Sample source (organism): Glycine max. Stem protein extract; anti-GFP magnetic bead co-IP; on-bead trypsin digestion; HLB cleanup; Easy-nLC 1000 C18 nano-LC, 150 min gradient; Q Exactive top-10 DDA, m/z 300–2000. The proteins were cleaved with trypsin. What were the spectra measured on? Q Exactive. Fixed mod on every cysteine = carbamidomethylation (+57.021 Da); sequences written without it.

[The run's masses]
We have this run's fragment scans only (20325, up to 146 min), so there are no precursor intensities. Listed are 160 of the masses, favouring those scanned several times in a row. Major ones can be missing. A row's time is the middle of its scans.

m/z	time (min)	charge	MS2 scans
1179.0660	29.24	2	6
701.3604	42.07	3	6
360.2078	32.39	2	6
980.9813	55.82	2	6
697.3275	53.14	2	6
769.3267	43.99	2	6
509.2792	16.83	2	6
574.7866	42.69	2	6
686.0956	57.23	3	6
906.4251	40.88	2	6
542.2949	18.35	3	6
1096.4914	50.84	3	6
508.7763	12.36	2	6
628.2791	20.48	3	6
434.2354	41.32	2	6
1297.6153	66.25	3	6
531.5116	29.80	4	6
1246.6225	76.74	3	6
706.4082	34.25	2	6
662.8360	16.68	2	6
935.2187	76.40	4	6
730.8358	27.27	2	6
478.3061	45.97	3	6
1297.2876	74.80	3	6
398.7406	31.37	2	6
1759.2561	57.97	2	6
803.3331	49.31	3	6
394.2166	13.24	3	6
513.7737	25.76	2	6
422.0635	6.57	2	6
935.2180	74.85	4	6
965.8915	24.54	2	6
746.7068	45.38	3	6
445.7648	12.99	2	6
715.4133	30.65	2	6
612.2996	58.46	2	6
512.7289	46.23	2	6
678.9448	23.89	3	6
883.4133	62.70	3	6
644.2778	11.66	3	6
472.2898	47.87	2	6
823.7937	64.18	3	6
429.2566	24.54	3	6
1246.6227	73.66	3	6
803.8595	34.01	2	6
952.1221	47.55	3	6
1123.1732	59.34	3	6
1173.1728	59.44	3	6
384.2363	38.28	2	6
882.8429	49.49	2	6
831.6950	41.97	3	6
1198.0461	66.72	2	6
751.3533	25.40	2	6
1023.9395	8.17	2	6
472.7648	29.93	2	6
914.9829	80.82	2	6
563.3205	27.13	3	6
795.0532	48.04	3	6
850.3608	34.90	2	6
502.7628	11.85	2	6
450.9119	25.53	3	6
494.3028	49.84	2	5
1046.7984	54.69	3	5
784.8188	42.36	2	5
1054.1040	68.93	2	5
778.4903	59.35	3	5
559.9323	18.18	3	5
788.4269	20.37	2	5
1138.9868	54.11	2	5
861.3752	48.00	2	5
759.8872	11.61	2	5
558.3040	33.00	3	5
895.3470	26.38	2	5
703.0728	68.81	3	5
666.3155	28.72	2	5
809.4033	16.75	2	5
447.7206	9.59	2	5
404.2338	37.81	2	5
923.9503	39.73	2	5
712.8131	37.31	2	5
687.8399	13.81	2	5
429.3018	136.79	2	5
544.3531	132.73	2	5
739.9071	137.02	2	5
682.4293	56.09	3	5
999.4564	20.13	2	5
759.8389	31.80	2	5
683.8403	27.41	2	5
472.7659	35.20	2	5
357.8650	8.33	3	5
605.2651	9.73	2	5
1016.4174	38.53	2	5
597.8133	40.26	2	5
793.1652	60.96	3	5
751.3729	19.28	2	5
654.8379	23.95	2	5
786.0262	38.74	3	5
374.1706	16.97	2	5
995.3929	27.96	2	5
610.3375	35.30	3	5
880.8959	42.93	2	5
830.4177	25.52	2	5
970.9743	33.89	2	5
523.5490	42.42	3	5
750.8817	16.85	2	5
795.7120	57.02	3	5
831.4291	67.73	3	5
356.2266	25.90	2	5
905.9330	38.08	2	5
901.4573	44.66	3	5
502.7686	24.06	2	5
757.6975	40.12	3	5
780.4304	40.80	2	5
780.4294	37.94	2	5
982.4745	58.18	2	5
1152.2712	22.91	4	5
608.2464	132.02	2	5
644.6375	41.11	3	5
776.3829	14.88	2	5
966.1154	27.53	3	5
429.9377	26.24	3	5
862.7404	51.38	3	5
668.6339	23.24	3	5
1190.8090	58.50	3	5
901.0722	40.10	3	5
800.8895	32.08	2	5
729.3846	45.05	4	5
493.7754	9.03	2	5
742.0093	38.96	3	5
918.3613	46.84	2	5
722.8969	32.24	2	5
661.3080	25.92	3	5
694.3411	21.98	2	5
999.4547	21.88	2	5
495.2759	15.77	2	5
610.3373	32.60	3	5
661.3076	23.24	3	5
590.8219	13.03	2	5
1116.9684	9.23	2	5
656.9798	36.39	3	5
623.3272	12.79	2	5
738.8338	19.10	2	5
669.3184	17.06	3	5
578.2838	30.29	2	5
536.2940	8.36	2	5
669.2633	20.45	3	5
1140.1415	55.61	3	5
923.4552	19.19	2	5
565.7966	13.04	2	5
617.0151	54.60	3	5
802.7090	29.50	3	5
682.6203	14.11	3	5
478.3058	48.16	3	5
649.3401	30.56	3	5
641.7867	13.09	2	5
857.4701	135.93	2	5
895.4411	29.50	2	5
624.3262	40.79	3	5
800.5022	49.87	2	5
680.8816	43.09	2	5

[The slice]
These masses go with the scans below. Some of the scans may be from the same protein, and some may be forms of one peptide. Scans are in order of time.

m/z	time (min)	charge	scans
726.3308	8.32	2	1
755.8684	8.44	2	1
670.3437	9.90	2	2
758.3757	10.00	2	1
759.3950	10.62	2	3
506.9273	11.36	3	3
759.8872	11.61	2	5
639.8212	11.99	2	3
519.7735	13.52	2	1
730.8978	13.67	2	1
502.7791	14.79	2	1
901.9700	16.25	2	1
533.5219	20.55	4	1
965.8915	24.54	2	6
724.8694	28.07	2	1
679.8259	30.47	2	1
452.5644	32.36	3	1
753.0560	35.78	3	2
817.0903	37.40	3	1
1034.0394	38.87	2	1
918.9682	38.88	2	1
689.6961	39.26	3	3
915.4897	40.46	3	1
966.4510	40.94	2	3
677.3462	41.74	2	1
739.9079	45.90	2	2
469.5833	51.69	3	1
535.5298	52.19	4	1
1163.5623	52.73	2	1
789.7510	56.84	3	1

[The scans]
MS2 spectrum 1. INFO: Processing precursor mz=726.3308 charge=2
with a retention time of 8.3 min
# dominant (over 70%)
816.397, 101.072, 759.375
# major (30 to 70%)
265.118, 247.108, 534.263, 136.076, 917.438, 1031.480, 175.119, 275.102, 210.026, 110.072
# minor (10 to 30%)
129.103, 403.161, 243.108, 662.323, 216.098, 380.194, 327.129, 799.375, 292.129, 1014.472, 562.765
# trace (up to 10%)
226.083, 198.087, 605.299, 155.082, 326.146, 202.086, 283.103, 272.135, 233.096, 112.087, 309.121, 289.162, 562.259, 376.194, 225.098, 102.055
Candidate sequences:
1. EYQNTGPGAGTSNR, probability 0.99
Assigned peaks: {"immonium Q": 101.07, "a(1)": 102.06, "immonium R-NH3": 112.09, "immonium Y": 136.08, "GP internal": 155.08, "y(1)": 175.12, "NT-H2O internal": 198.09, "NT internal": 216.10, "QN internal": 243.11, "a(2)": 265.12, "y(2)-NH3": 272.14, "b(2)-H2O": 275.10, "y(2)": 289.16, "YQ internal": 292.13, "y(3)": 376.19, "y(8)^2": 380.19, "b(3)-H2O": 403.16, "y(5)": 534.26, "y(6)": 605.30, "y(7)": 662.32, "y(8)": 759.38, "y(9)-NH3": 799.38, "y(9)": 816.40, "y(10)": 917.44, "y(11)": 1031.48}

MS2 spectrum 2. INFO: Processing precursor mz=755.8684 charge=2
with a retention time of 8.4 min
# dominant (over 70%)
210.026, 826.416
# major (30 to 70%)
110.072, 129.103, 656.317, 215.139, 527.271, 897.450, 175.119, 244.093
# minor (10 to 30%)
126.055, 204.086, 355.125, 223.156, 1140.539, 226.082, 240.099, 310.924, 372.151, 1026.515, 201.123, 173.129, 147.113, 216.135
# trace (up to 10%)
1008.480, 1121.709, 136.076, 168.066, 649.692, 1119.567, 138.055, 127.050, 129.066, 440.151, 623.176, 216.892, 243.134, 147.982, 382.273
Candidate sequences:
1. LEQDQAAVESHQR, probability 0.99
Assigned peaks: {"immonium H": 110.07, "y(1)": 175.12, "a(2)": 215.14, "b(2)": 243.13, "QD internal": 244.09, "QDQ internal": 372.15, "y(4)": 527.27, "y(5)": 656.32, "y(7)": 826.42, "y(8)": 897.45, "y(9)-NH3": 1008.48, "y(10)": 1140.54}

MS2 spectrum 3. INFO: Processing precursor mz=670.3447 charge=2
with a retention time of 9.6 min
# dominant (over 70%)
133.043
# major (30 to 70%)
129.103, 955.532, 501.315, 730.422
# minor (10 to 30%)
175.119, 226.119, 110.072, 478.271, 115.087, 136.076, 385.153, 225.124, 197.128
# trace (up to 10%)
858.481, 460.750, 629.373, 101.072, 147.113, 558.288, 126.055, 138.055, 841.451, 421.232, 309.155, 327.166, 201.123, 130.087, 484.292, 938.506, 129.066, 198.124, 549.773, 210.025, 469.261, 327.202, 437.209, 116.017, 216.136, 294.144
Candidate sequences:
1. [Gln->pyro-Glu]-QICPQTQPTKR, probability 0.99
Assigned peaks: {"immonium Q": 101.07, "immonium C(cam)": 133.04, "y(1)": 175.12, "a(2)": 197.13, "PQ-CO internal": 198.12, "b(2)": 225.12, "PQ internal": 226.12, "PQT-H2O internal": 309.16, "PQT internal": 327.17, "PTK internal": 327.20, "b(3)": 385.15, "y(7)-NH3^2": 421.23, "y(8)-H2O^2": 469.26, "y(8)^2": 478.27, "y(4)-NH3": 484.29, "y(4)": 501.32, "y(9)-NH3^2": 549.77, "y(9)^2": 558.29, "y(5)": 629.37, "y(6)": 730.42, "y(7)-NH3": 841.45, "y(7)": 858.48, "y(8)-NH3": 938.51, "y(8)": 955.53}

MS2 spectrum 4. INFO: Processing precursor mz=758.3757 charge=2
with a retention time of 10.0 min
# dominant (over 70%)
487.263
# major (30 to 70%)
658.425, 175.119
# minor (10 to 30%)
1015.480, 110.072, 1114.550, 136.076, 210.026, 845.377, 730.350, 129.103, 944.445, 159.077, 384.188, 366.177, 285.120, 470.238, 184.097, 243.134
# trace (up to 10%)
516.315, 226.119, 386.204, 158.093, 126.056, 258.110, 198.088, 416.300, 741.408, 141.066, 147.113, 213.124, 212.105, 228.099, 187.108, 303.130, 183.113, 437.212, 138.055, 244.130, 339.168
Candidate sequences:
1. GTGSVVAVDQDPNTR, probability 0.99
Assigned peaks: {"b(2)-H2O": 141.07, "y(1)-NH3": 158.09, "b(2)": 159.08, "y(1)": 175.12, "SV internal": 187.11, "b(3)-H2O": 198.09, "PN internal": 212.11, "GSV-H2O internal": 226.12, "GSV internal": 244.13, "b(4)-H2O": 285.12, "b(4)": 303.13, "b(5)-H2O": 384.19, "y(4)-NH3": 470.24, "y(4)": 487.26, "y(6)": 730.35, "y(7)": 845.38, "y(8)": 944.45, "y(9)": 1015.48, "y(10)": 1114.55}

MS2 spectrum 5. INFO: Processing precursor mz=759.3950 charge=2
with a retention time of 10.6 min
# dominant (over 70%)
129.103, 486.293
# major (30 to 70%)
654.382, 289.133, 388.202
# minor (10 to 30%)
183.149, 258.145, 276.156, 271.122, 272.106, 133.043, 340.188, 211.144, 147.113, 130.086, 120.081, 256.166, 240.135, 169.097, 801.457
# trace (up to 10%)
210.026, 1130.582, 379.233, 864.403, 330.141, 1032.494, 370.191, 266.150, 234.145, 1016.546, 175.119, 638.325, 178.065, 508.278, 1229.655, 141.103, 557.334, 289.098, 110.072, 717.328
Candidate sequences:
1. CKVNSGAFPAPIEK, probability 0.99
Assigned peaks: {"immonium F": 120.08, "y(1)-H2O": 129.10, "y(1)-NH3": 130.09, "a(1)": 133.04, "PA-CO internal": 141.10, "y(1)": 147.11, "PA internal": 169.10, "PI-CO internal": 183.15, "PI internal": 211.14, "y(2)-H2O": 258.15, "PAP internal": 266.15, "b(2)-H2O": 271.12, "b(2)-NH3": 272.11, "y(2)": 276.16, "b(2)": 289.13, "NSGA internal": 330.14, "PIE internal": 340.19, "b(3)-H2O": 370.19, "PAPI internal": 379.23, "b(3)": 388.20, "y(4)": 486.29, "PAPIE internal": 508.28, "y(5)": 557.33, "y(6)": 654.38, "y(7)": 801.46, "b(8)": 864.40, "y(10)": 1016.55, "b(10)": 1032.49, "y(11)": 1130.58, "y(12)": 1229.66}

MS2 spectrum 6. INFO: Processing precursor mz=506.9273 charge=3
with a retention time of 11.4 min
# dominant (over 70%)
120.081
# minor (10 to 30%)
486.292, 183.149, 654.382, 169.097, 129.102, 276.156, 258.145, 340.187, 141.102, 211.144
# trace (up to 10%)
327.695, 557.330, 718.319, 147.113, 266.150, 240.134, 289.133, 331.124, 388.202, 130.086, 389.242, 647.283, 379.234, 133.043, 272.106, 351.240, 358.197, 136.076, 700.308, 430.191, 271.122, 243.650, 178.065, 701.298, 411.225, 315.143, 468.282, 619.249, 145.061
Compared with scan 5, this peptide measures about 0.98 Da heavier. Recurring here: that scan's b(2), b(3), y(1), y(2), y(4), y(5) and y(6).
Candidate sequences:
1. CKVN[Deamidated]SGAFPAPIEK, probability 0.95
Assigned peaks: {"immonium F": 120.08, "y(1)-H2O": 129.10, "y(1)-NH3": 130.09, "a(1)": 133.04, "PA-CO internal": 141.10, "SG internal": 145.06, "y(1)": 147.11, "PA internal": 169.10, "PI-CO internal": 183.15, "PI internal": 211.14, "y(4)^2": 243.65, "y(2)-H2O": 258.15, "PAP internal": 266.15, "b(2)-H2O": 271.12, "b(2)-NH3": 272.11, "y(2)": 276.16, "b(2)": 289.13, "b(6)-H2O^2": 315.14, "y(6)^2": 327.70, "N[Deamidated]SGA internal": 331.12, "PIE internal": 340.19, "PAPI internal": 379.23, "b(3)": 388.20, "y(3)": 389.24, "APIE internal": 411.23, "y(4)-H2O": 468.28, "y(4)": 486.29, "y(5)": 557.33, "b(6)": 647.28, "y(6)": 654.38, "b(7)-H2O": 700.31, "b(7)-NH3": 701.30, "b(7)": 718.32}

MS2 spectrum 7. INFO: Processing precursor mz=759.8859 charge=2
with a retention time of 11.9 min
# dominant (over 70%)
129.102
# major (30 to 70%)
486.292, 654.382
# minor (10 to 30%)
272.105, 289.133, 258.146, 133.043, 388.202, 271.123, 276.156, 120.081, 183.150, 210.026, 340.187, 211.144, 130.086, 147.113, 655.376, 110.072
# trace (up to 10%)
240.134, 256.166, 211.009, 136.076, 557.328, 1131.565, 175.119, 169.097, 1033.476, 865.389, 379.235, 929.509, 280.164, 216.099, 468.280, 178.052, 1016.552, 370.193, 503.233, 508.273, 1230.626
Same neutral mass as scan 6, in a different charge state. Shared peaks include that scan's b(2), b(3), y(1), y(2), y(4), y(5) and y(6).
Candidate sequences:
1. CKVN[Deamidated]SGAFPAPIEK, probability 0.99
Assigned peaks: {"immonium F": 120.08, "y(1)-H2O": 129.10, "y(1)-NH3": 130.09, "a(1)": 133.04, "y(1)": 147.11, "PA internal": 169.10, "PI-CO internal": 183.15, "PI internal": 211.14, "SGA internal": 216.10, "y(2)-H2O": 258.15, "b(2)-H2O": 271.12, "b(2)-NH3": 272.11, "y(2)": 276.16, "b(2)": 289.13, "PIE internal": 340.19, "b(3)-H2O": 370.19, "PAPI internal": 379.24, "b(3)": 388.20, "y(4)-H2O": 468.28, "y(4)": 486.29, "b(4)": 503.23, "PAPIE internal": 508.27, "y(5)": 557.33, "y(6)": 654.38, "b(8)": 865.39, "y(9)": 929.51, "y(10)": 1016.55, "b(10)": 1033.48, "y(11)": 1131.57, "y(12)": 1230.63}

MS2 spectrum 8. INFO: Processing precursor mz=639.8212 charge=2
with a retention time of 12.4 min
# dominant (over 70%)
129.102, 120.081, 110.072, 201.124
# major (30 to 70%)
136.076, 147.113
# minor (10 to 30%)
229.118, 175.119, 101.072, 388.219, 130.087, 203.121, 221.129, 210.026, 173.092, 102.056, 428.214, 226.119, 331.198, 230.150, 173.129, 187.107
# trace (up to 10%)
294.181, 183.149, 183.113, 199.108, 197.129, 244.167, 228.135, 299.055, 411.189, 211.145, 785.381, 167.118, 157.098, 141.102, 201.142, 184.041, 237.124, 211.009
Candidate sequences:
1. DLTFQNTAGPSK, probability 0.70
2. DITFQNTAGPSK, probability 0.20
Assigned peaks under the best match: {"immonium Q": 101.07, "immonium F": 120.08, "y(1)-H2O": 129.10, "y(1)-NH3": 130.09, "y(1)": 147.11, "a(2)": 201.12, "AGP internal": 226.12, "b(2)": 229.12, "y(3)": 331.20, "y(4)": 388.22, "y(8)-NH3": 785.38}

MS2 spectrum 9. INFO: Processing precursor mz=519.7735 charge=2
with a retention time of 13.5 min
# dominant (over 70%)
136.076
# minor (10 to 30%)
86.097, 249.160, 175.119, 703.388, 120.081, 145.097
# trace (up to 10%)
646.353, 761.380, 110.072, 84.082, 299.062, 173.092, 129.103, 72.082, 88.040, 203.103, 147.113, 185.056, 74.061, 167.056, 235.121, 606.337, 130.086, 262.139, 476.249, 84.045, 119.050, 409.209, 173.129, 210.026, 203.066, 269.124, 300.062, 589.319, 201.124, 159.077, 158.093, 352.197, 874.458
Candidate sequences:
1. TAYPNGFIR, probability 0.98
Assigned peaks: {"a(1)": 74.06, "immonium L/I": 86.10, "immonium F": 120.08, "immonium Y": 136.08, "a(2)": 145.10, "y(1)-NH3": 158.09, "b(2)": 173.09, "y(1)": 175.12, "PNG internal": 269.12, "y(6)^2": 352.20, "y(5)": 606.34, "y(6)": 703.39}

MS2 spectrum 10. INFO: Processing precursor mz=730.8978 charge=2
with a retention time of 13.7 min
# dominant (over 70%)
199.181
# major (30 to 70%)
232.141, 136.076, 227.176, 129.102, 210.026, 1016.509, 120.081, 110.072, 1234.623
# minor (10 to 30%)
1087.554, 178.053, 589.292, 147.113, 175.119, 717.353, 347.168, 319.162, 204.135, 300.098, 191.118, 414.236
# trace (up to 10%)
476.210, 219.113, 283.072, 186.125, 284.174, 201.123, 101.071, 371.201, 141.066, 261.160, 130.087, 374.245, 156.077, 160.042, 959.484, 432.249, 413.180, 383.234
Candidate sequences: not identified

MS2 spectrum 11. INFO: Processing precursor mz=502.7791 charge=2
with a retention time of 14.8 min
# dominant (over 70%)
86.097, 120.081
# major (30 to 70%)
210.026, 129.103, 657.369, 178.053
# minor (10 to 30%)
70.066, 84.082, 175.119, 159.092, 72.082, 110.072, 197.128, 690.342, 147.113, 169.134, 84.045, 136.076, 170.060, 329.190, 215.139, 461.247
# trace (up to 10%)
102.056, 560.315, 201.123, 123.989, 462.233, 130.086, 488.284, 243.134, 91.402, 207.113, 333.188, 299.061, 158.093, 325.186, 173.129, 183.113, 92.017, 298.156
Candidate sequences:
1. LSFPVQTGR, probability 0.99
Assigned peaks: {"immonium P": 70.07, "immonium V": 72.08, "immonium Q-NH3": 84.05, "immonium L/I": 86.10, "immonium F": 120.08, "y(1)-NH3": 158.09, "PV-CO internal": 169.13, "a(2)": 173.13, "y(1)": 175.12, "b(2)-H2O": 183.11, "PV internal": 197.13, "b(2)": 201.12, "PVQ internal": 325.19, "y(6)^2": 329.19, "y(3)": 333.19, "y(4)": 461.25, "y(5)": 560.32, "y(6)": 657.37}

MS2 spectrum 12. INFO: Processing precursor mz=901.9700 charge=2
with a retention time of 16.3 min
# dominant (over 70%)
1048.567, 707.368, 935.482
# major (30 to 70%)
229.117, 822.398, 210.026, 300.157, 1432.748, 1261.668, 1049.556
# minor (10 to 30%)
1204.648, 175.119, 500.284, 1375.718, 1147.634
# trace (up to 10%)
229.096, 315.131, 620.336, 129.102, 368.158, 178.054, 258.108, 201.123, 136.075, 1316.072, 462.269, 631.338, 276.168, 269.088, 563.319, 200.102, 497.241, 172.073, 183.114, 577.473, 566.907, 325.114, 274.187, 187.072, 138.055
Candidate sequences:
1. LDAAGNGGVIIDSGTSVTR, probability 0.99
Assigned peaks: {"GN internal": 172.07, "y(1)": 175.12, "DA internal": 187.07, "AAG internal": 200.10, "a(2)": 201.12, "GNG internal": 229.10, "b(2)": 229.12, "DAA internal": 258.11, "y(2)": 276.17, "b(3)": 300.16, "DAAG internal": 315.13, "y(4)": 462.27, "y(5)": 563.32, "y(6)": 620.34, "y(13)^2": 631.34, "y(7)": 707.37, "y(8)": 822.40, "y(9)": 935.48, "y(10)": 1048.57, "y(11)": 1147.63, "y(12)": 1204.65, "y(13)": 1261.67, "y(14)": 1375.72, "y(15)": 1432.75}

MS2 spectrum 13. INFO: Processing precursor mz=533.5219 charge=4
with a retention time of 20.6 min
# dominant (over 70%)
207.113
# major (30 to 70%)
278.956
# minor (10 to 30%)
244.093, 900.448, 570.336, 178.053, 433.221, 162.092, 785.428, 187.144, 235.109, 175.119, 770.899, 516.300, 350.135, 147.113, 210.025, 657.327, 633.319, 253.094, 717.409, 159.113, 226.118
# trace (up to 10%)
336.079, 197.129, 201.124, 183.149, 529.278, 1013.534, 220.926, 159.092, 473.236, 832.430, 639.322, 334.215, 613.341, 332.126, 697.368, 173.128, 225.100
Candidate sequences:
1. SFDQIFKDHLDGVRPGGDK, probability 0.99
Assigned peaks: {"y(1)": 147.11, "a(2)": 207.11, "b(2)": 235.11, "b(3)-H2O": 332.13, "b(3)": 350.14, "y(5)": 473.24, "y(12)^2": 633.32, "y(13)^2": 697.37, "y(14)^2": 770.90, "y(8)": 785.43, "y(9)": 900.45, "y(10)": 1013.53}

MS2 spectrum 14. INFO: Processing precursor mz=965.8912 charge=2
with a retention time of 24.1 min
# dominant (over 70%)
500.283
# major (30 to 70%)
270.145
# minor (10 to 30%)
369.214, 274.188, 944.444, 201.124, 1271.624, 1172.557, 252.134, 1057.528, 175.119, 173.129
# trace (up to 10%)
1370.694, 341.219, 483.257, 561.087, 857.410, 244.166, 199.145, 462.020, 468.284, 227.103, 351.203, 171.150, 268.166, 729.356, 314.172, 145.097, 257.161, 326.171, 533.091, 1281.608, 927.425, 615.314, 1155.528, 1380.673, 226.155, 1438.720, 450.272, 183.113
Candidate sequences: unassigned

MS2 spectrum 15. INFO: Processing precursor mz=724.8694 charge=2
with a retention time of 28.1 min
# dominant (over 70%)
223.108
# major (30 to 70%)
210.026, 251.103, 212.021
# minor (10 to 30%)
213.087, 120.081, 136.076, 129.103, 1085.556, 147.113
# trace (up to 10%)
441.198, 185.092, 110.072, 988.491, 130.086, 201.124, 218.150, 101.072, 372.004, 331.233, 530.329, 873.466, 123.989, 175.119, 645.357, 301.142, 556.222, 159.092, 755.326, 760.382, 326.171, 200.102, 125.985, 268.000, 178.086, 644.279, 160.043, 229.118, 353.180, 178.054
Candidate sequences:
1. SYLPDLDDAQLAK, probability 0.99
Assigned peaks: {"immonium Q": 101.07, "y(1)-H2O": 129.10, "y(1)-NH3": 130.09, "immonium Y": 136.08, "y(1)": 147.11, "PD-CO internal": 185.09, "AQ internal": 200.10, "y(2)-NH3": 201.12, "PD internal": 213.09, "y(2)": 218.15, "a(2)": 223.11, "DL internal": 229.12, "b(2)": 251.10, "LPD internal": 326.17, "y(3)": 331.23, "PDLD internal": 441.20, "y(5)": 530.33, "PDLDD internal": 556.22, "y(6)": 645.36, "y(7)": 760.38, "y(8)": 873.47, "y(9)": 988.49}

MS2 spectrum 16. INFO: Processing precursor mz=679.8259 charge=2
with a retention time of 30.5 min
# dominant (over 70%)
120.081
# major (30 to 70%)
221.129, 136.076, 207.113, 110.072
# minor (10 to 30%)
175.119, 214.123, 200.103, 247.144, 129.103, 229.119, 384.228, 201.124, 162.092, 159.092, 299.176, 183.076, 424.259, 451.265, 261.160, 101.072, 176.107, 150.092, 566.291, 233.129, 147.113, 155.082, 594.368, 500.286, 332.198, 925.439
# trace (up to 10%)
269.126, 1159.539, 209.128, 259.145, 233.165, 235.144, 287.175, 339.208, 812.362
Candidate sequences:
1. AQSFLMDDIYR, probability 0.99
Assigned peaks: {"immonium Q": 101.07, "immonium F": 120.08, "immonium Y": 136.08, "y(1)": 175.12, "b(2)-NH3": 183.08, "b(2)": 200.10, "a(3)": 259.15, "b(3)-H2O": 269.13, "y(3)": 451.27, "y(4)": 566.29, "y(6)": 812.36, "y(7)": 925.44, "y(9)": 1159.54}

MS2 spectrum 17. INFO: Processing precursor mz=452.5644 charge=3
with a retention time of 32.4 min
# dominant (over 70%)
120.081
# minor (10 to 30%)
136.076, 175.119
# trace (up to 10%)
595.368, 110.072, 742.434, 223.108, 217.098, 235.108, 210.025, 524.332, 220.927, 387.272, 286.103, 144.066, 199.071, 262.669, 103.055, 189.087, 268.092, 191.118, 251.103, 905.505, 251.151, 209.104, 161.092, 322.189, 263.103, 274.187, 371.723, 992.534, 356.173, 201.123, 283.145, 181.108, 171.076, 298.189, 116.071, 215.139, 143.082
Candidate sequences:
1. FDTSYFAHLVR, probability 0.99
Assigned peaks: {"immonium H": 110.07, "immonium F": 120.08, "immonium Y": 136.08, "TS-CO internal": 161.09, "TS-H2O internal": 171.08, "y(1)": 175.12, "AH-CO internal": 181.11, "TS internal": 189.09, "AH internal": 209.10, "SY-CO internal": 223.11, "a(2)": 235.11, "SY internal": 251.10, "HL internal": 251.15, "y(4)^2": 262.67, "b(2)": 263.10, "y(2)": 274.19, "y(5)^2": 298.19, "AHL internal": 322.19, "FAH internal": 356.17, "y(6)^2": 371.72, "y(3)": 387.27, "y(4)": 524.33, "y(5)": 595.37, "y(6)": 742.43, "y(7)": 905.51, "y(8)": 992.53}

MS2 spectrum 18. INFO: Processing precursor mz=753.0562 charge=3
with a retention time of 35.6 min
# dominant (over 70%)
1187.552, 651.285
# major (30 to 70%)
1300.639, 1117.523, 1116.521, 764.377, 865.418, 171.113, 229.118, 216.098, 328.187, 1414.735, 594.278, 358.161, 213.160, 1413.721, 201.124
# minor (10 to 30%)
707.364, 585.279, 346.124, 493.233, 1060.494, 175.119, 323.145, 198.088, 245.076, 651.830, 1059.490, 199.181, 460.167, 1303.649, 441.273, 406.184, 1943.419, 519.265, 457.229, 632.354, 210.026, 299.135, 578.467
Candidate sequences:
1. GLNTEDLVILAGGHTIGTSACR picked at isotope +2, probability 0.98
Assigned peaks: {"b(2)": 171.11, "y(1)": 175.12, "NT-H2O internal": 198.09, "DL-CO internal": 201.12, "LV internal": 213.16, "NT internal": 216.10, "DL internal": 229.12, "ED internal": 245.08, "AGGH internal": 323.15, "DLV internal": 328.19, "TED internal": 346.12, "EDL internal": 358.16, "y(3)": 406.18, "DLVI internal": 441.27, "EDLV internal": 457.23, "NTED internal": 460.17, "y(9)-NH3^2": 493.23, "y(12)-H2O^2": 585.28, "y(6)": 651.29, "y(14)^2": 707.36, "y(7)": 764.38, "y(8)": 865.42, "y(10)": 1059.49, "y(10)+i": 1060.49, "y(11)": 1116.52, "y(11)+i": 1117.52, "y(12)": 1187.55, "y(13)": 1300.64, "y(14)": 1413.72, "y(14)+i": 1414.74}

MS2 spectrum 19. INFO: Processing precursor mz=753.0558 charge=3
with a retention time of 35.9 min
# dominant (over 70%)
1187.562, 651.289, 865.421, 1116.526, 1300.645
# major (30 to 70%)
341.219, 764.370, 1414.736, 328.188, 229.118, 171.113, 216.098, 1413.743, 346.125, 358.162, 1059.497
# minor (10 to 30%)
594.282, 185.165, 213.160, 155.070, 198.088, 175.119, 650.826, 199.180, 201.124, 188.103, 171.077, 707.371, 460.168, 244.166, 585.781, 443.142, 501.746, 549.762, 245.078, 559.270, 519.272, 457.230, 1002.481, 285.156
Candidate sequences:
1. GLNTEDLVILAGGHTIGTSACR picked at isotope +2, probability 0.99
Assigned peaks: {"b(2)": 171.11, "y(1)": 175.12, "LV-CO internal": 185.17, "NT-CO internal": 188.10, "NT-H2O internal": 198.09, "DL-CO internal": 201.12, "LV internal": 213.16, "NT internal": 216.10, "DL internal": 229.12, "ED internal": 245.08, "b(3)": 285.16, "DLV internal": 328.19, "TED internal": 346.13, "EDL internal": 358.16, "EDLV internal": 457.23, "NTED internal": 460.17, "y(9)^2": 501.75, "y(11)-H2O^2": 549.76, "y(12)^2": 594.28, "y(13)^2": 650.83, "y(6)": 651.29, "y(14)^2": 707.37, "y(7)": 764.37, "y(8)": 865.42, "y(9)": 1002.48, "y(10)": 1059.50, "y(11)": 1116.53, "y(12)": 1187.56, "y(13)": 1300.65, "y(14)": 1413.74, "y(14)+i": 1414.74}

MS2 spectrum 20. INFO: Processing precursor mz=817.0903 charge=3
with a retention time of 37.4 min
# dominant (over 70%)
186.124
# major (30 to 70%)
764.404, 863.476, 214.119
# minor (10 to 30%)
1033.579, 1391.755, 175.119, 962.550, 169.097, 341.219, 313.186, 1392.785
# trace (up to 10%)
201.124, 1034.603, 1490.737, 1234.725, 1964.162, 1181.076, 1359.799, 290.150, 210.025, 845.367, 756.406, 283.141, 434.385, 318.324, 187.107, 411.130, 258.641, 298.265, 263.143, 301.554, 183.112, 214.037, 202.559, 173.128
Candidate sequences:
1. NVVDGSTTFHSATVAVVGSNFLAR, probability 0.90
Assigned peaks: {"TV-CO internal": 173.13, "y(1)": 175.12, "TV-H2O internal": 183.11, "a(2)": 186.12, "TV internal": 201.12, "b(2)": 214.12, "b(3)": 313.19, "y(15)-NH3^2": 756.41, "y(7)": 764.40, "y(8)": 863.48, "y(9)": 962.55, "y(10)": 1033.58, "y(14)": 1391.76}

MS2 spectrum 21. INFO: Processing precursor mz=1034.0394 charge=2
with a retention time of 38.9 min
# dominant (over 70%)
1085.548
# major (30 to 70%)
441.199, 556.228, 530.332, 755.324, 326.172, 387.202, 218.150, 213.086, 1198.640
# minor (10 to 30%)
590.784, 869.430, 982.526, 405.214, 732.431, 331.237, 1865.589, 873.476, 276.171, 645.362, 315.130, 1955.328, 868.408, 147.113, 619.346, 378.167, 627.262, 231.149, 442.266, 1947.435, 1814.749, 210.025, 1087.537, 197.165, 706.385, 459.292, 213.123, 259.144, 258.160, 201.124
Against scan 15, the neutral mass is about 618.34 Da heavier. The peaks in common include that scan's y(1), y(2), y(3), y(5), y(6) and y(8).
Candidate sequences:
1. KFETLSYLPDLDDAQLAK, probability 0.99
Assigned peaks: {"y(1)": 147.11, "y(2)-NH3": 201.12, "PD internal": 213.09, "y(2)": 218.15, "b(2)-H2O": 258.16, "b(2)-NH3": 259.14, "b(2)": 276.17, "DAQ internal": 315.13, "LPD internal": 326.17, "y(3)": 331.24, "FET internal": 378.17, "b(3)-H2O": 387.20, "b(3)": 405.21, "PDLD internal": 441.20, "y(4)-NH3": 442.27, "y(4)": 459.29, "y(5)": 530.33, "PDLDD internal": 556.23, "b(5)": 619.35, "PDLDDA internal": 627.26, "y(6)": 645.36, "b(6)": 706.39, "y(8)": 873.48, "b(8)": 982.53, "y(10)": 1085.55, "y(11)": 1198.64}

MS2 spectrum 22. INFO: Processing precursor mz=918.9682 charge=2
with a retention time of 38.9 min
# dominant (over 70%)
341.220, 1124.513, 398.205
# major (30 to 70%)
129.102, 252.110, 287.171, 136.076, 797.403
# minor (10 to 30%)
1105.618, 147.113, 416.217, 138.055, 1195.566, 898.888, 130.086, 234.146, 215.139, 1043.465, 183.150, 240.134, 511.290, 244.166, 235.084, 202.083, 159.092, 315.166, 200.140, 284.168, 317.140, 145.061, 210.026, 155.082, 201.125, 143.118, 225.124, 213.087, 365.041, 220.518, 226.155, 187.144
Candidate sequences:
1. SGGITILAPDDSSFSELK, probability 0.90
Assigned peaks: {"y(1)-H2O": 129.10, "y(1)-NH3": 130.09, "b(2)": 145.06, "y(1)": 147.11, "b(3)": 202.08, "a(4)": 287.17, "b(4)": 315.17, "b(5)-H2O": 398.21, "b(5)": 416.22, "b(6)-H2O": 511.29, "y(7)": 797.40, "y(10)": 1124.51, "y(11)": 1195.57}

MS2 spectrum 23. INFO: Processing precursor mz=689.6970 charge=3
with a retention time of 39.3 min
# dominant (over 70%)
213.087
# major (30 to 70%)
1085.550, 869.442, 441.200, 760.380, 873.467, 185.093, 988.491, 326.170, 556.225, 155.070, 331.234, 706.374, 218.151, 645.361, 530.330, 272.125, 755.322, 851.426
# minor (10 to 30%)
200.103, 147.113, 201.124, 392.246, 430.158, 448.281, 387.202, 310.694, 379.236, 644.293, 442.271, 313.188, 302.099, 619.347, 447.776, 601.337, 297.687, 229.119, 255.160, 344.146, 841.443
The same neutral mass as scan 21, at another charge and at about the same time. Shared peaks include that scan's b(6), y(1), y(2), y(3), y(5), y(6), y(8) and y(10).
Candidate sequences:
1. KFETLSYLPDLDDAQLAK, probability 0.99
Assigned peaks: {"y(1)": 147.11, "PD-CO internal": 185.09, "AQ internal": 200.10, "y(2)-NH3": 201.12, "PD internal": 213.09, "y(2)": 218.15, "DL internal": 229.12, "DDA internal": 302.10, "AQL internal": 313.19, "LPD internal": 326.17, "y(3)": 331.23, "DLD internal": 344.15, "b(3)-H2O": 387.20, "DDAQ internal": 430.16, "PDLD internal": 441.20, "y(4)-NH3": 442.27, "y(5)": 530.33, "PDLDD internal": 556.23, "b(5)-H2O": 601.34, "b(5)": 619.35, "y(6)": 645.36, "b(6)": 706.37, "y(7)": 760.38, "a(7)": 841.44, "b(7)-H2O": 851.43, "b(7)": 869.44, "y(8)": 873.47, "y(9)": 988.49, "y(10)": 1085.55}

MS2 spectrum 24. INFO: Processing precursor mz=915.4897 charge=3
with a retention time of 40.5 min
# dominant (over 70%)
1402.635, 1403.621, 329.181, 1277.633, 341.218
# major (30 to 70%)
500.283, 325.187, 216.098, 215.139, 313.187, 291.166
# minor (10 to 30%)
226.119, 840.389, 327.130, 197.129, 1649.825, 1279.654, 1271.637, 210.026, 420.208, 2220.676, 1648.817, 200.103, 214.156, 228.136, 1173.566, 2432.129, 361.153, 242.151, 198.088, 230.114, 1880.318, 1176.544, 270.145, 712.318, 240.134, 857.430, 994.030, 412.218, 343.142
Candidate sequences:
1. LTQSQLAQLINEKPQVIQEYESGK, probability 0.90
Assigned peaks: {"b(2)-H2O": 197.13, "b(2)": 215.14, "y(3)": 291.17, "QLA internal": 313.19, "b(3)-H2O": 325.19, "SQL internal": 329.18, "LIN internal": 341.22, "b(4)-H2O": 412.22, "y(4)": 420.21, "y(6)": 712.32, "y(11)": 1277.63, "y(14)": 1648.82, "y(14)+i": 1649.83}

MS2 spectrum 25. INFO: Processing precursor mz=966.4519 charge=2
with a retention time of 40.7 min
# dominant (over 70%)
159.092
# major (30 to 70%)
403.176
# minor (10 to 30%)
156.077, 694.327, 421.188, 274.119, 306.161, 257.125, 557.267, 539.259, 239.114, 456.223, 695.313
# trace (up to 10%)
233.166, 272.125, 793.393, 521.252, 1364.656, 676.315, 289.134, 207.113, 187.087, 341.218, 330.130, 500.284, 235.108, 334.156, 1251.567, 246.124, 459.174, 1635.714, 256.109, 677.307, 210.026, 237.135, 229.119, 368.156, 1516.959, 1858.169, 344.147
Candidate sequences:
1. FSWFIDDVEVHTAQTH, probability 0.99
Assigned peaks: {"y(1)": 156.08, "immonium W": 159.09, "a(2)": 207.11, "ID internal": 229.12, "b(2)": 235.11, "VH internal": 237.14, "y(2)-H2O": 239.11, "SW-CO internal": 246.12, "SW-H2O internal": 256.11, "y(2)": 257.13, "SW internal": 274.12, "WF-CO internal": 306.16, "DDV internal": 330.13, "WF internal": 334.16, "IDD internal": 344.15, "y(3)-NH3": 368.16, "b(3)-H2O": 403.18, "b(3)": 421.19, "y(4)": 456.22, "DDVE internal": 459.17, "y(5)-H2O": 539.26, "y(5)": 557.27, "y(6)-H2O": 676.32, "y(6)-NH3": 677.31, "y(6)": 694.33, "y(7)": 793.39, "y(11)": 1251.57, "y(12)": 1364.66}

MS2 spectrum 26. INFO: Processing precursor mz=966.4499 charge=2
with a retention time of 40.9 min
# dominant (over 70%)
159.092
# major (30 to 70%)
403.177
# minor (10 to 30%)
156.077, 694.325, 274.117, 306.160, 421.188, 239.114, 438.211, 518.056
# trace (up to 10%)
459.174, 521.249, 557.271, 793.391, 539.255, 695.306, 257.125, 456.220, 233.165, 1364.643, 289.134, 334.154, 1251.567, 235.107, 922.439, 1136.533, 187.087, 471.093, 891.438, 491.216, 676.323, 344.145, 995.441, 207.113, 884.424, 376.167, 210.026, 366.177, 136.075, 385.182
The same precursor as scan 25 and at about the same time. The peaks in common include that scan's y(1), y(2), y(4), y(5), y(6), y(7), y(11) and y(12).
Candidate sequences:
1. FSWFIDDVEVHTAQTH, probability 0.99
Assigned peaks: {"y(1)": 156.08, "immonium W": 159.09, "a(2)": 207.11, "b(2)": 235.11, "y(2)-H2O": 239.11, "y(2)": 257.13, "SW internal": 274.12, "WF-CO internal": 306.16, "WF internal": 334.15, "IDD internal": 344.15, "EVH internal": 366.18, "y(3)": 385.18, "b(3)-H2O": 403.18, "b(3)": 421.19, "y(4)-H2O": 438.21, "y(4)": 456.22, "DDVE internal": 459.17, "FIDD internal": 491.22, "y(5)-H2O": 539.26, "y(5)": 557.27, "y(6)-H2O": 676.32, "y(6)": 694.33, "y(7)": 793.39, "y(8)": 922.44, "y(10)": 1136.53, "y(11)": 1251.57, "y(12)": 1364.64}

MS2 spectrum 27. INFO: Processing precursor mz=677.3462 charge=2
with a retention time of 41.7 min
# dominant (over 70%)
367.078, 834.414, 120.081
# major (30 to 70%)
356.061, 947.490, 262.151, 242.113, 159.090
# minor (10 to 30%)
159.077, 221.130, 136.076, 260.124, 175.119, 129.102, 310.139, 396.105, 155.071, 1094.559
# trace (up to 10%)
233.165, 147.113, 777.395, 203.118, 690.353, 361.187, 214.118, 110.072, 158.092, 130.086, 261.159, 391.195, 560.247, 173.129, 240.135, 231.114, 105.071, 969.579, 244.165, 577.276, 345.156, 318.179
Candidate sequences:
1. TGTFLGSLWESR, probability 0.99
Assigned peaks: {"immonium F": 120.08, "y(1)-NH3": 158.09, "b(2)": 159.08, "immonium W": 159.09, "y(1)": 175.12, "FL-CO internal": 233.17, "b(3)-H2O": 242.11, "b(3)": 260.12, "FL internal": 261.16, "y(2)": 262.15, "FLG internal": 318.18, "y(3)": 391.20, "y(4)-NH3": 560.25, "y(4)": 577.28, "y(5)": 690.35, "y(6)": 777.40, "y(7)": 834.41, "y(8)": 947.49, "y(9)": 1094.56}

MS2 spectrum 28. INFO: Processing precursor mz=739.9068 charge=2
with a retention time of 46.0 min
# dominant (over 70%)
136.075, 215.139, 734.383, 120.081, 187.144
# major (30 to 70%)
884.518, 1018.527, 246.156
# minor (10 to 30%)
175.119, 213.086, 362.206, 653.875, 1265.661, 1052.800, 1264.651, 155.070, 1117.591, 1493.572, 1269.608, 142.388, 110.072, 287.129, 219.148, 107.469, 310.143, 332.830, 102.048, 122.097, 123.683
Candidate sequences:
1. TLFVGNLPFSVER, probability 0.90
Assigned peaks: {"immonium F": 120.08, "y(1)": 175.12, "a(2)": 187.14, "b(2)": 215.14, "y(2)-NH3": 287.13, "b(3)": 362.21, "y(6)": 734.38, "y(9)": 1018.53, "y(10)": 1117.59, "y(11)": 1264.65, "y(11)+i": 1265.66}

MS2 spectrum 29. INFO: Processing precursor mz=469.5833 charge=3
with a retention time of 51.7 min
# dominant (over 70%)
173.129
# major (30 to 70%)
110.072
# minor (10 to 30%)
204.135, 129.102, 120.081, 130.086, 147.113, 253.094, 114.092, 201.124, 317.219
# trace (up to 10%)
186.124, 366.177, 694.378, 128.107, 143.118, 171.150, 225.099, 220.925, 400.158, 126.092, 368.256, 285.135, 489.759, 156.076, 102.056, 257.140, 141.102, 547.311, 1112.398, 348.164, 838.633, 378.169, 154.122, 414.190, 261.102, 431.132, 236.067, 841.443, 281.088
Candidate sequences:
1. SLLDHFFTELGK, probability 0.99
Assigned peaks: {"immonium E": 102.06, "immonium H": 110.07, "immonium F": 120.08, "y(1)-H2O": 129.10, "y(1)-NH3": 130.09, "y(1)": 147.11, "a(2)": 173.13, "y(2)-H2O": 186.12, "b(2)": 201.12, "y(2)": 204.14, "DH-CO internal": 225.10, "DH internal": 253.09, "HF-CO internal": 257.14, "HF internal": 285.14, "y(3)": 317.22, "LDH internal": 366.18, "FTE internal": 378.17, "y(8)^2": 489.76, "y(5)": 547.31, "y(6)": 694.38, "y(7)": 841.44}

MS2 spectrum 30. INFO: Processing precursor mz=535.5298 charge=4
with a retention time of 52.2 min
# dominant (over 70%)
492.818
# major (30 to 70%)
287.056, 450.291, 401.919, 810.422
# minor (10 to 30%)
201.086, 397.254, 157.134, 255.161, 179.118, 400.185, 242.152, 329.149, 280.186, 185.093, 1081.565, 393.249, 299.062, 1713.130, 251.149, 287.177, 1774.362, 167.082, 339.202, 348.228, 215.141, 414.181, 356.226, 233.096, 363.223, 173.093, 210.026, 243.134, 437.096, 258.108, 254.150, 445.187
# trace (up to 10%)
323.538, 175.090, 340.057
Candidate sequences:
1. GAEAALTAIEMASLFEHHLK, probability 0.90
Assigned peaks: {"b(3)": 258.11, "b(4)": 329.15, "y(3)": 397.25, "b(5)": 400.19, "y(6)": 810.42, "y(9)": 1081.57}

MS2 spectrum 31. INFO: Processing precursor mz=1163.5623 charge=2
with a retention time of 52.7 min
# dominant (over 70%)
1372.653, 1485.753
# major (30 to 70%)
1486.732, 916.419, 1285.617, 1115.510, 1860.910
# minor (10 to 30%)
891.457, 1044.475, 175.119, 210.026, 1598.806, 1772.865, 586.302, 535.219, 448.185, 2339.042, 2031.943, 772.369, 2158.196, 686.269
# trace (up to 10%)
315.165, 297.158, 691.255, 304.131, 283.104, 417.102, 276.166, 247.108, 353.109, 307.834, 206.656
Candidate sequences:
1. SGSSFSSSIISGLAQGSGEYFTR picked at isotope +1, probability 0.99
Assigned peaks: {"y(1)": 175.12, "y(2)": 276.17, "b(5)-H2O": 448.19, "b(6)-H2O": 535.22, "y(4)": 586.30, "y(6)": 772.37, "y(8)": 916.42, "y(9)": 1044.48, "y(10)": 1115.51, "y(12)": 1285.62, "y(13)": 1372.65, "y(14)": 1485.75, "y(15)": 1598.81, "y(17)": 1772.87, "b(21)-H2O": 2031.94}

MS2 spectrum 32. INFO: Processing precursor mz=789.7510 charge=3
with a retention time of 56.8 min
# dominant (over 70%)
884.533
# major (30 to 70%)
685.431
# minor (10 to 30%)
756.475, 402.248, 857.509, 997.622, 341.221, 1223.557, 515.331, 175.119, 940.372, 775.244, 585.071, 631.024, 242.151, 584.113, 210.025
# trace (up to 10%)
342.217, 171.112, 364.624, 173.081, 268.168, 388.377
Candidate sequences:
1. VALGCGHDNEGLFIGAAGLLGLGR, probability 0.90
Assigned peaks: {"b(2)": 171.11, "y(1)": 175.12, "ALG internal": 242.15, "b(4)": 341.22, "y(4)": 402.25, "y(5)": 515.33, "y(7)": 685.43, "y(8)": 756.48, "y(10)": 884.53, "y(11)": 997.62, "b(12)": 1223.56}

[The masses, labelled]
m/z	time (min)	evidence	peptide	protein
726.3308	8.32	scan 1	EYQNTGPGAGTSNR	pectinesterase (K7KZN7)
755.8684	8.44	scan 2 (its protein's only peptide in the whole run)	LEQDQAAVESHQR	acetyl-CoA C-acyltransferase (Q6TXD0) (rests on one peptide)
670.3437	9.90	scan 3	[Gln->pyro-Glu]-QICPQTQPTKR	Peroxidase (A0A0R0INP8)
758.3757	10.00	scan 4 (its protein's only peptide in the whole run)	GTGSVVAVDQDPNTR	Uncharacterized protein (A0A0R0HXE9) (rests on one peptide)
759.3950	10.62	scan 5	CKVNSGAFPAPIEK	-
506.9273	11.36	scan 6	CKVN[Deamidated]SGAFPAPIEK	-
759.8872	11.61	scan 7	CKVN[Deamidated]SGAFPAPIEK	-
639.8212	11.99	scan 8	DLTFQNTAGPSK (I or L uncertain)	pectinesterase (K7KZN7)
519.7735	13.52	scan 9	TAYPNGFIR	RBCS1 (or a close relative)
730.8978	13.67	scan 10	unknown	-
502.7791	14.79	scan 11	LSFPVQTGR	Peptidase A1 domain-containing protein (I1NCM4)
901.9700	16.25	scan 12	LDAAGNGGVIIDSGTSVTR	Peptidase A1 domain-containing protein (I1NCM4)
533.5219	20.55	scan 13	SFDQIFKDHLDGVRPGGDK	Dynamin-related protein 5A (Q39828)
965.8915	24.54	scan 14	unknown	-
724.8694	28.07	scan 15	SYLPDLDDAQLAK	RBCS1 (or a close relative)
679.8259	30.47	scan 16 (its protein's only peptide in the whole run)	AQSFLMDDIYR	Pyrophosphate--fructose 6-phosphate 1-phosphotransferase subunit alpha (I1KKN7) (rests on one peptide)
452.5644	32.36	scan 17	FDTSYFAHLVR	Peroxidase (A0A0R0INP8)
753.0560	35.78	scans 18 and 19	GLNTEDLVILAGGHTIGTSACR picked at isotope +2	Peroxidase (A0A0R0INP8)
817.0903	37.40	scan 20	NVVDGSTTFHSATVAVVGSNFLAR	pectinesterase (K7KZN7)
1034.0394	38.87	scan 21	KFETLSYLPDLDDAQLAK	RBCS1 (or a close relative)
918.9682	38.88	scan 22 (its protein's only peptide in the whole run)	SGGITILAPDDSSFSELK	FAS1 domain-containing protein (K7LQH2) (rests on one peptide)
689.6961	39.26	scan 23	KFETLSYLPDLDDAQLAK	RBCS1 (or a close relative)
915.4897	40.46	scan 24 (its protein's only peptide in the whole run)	LTQSQLAQLINEKPQVIQEYESGK	HTH cro/C1-type domain-containing protein (C6SXJ2) (rests on one peptide)
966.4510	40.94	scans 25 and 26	FSWFIDDVEVHTAQTH	-
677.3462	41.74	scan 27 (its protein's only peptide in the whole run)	TGTFLGSLWESR	Ribonuclease (I1KP14) (rests on one peptide)
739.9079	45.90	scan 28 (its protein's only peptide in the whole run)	TLFVGNLPFSVER	RRM domain-containing protein (I1LIT2) (rests on one peptide)
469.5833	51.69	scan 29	SLLDHFFTELGK	Dynamin-related protein 5A (Q39828)
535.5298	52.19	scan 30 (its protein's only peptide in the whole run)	GAEAALTAIEMASLFEHHLK	6,7-dimethyl-8-ribityllumazine synthase (I1KRJ0) (rests on one peptide)
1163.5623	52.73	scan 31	SGSSFSSSIISGLAQGSGEYFTR picked at isotope +1	Peptidase A1 domain-containing protein (I1NCM4)
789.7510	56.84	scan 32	VALGCGHDNEGLFIGAAGLLGLGR	Peptidase A1 domain-containing protein (I1NCM4)

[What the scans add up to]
- Scans 1, 8 and 20: 3 peptides of pectinesterase (GLYMA_07G046000, K7KZN7). These scans cover residues 355-390 and 544-557 of its 1185 residues.
- Scans 3, 17, 18 and 19: 3 peptides of Peroxidase (GLYMA_08G179600, A0A0R0INP8). These scans cover residues 181-202, 228-238 and 249-259 of its 321 residues.
- Scans 9, 15, 21 and 23: 3 peptides of Ribulose bisphosphate carboxylase small subunit, chloroplastic 1 (RBCS1, P00865). These scans cover residues 66-83 and 147-155 of its 178 residues. Each could also come from a close relative.
- Scans 11, 12, 31 and 32: 4 peptides of Peptidase A1 domain-containing protein (LOC100794269, I1NCM4). These scans cover residues 110-132, 235-258, 261-269 and 341-359 of its 472 residues.
- Scans 13 and 29: 2 peptides of Dynamin-related protein 5A (Q39828). These scans cover residues 341-359 and 555-566 of its 610 residues.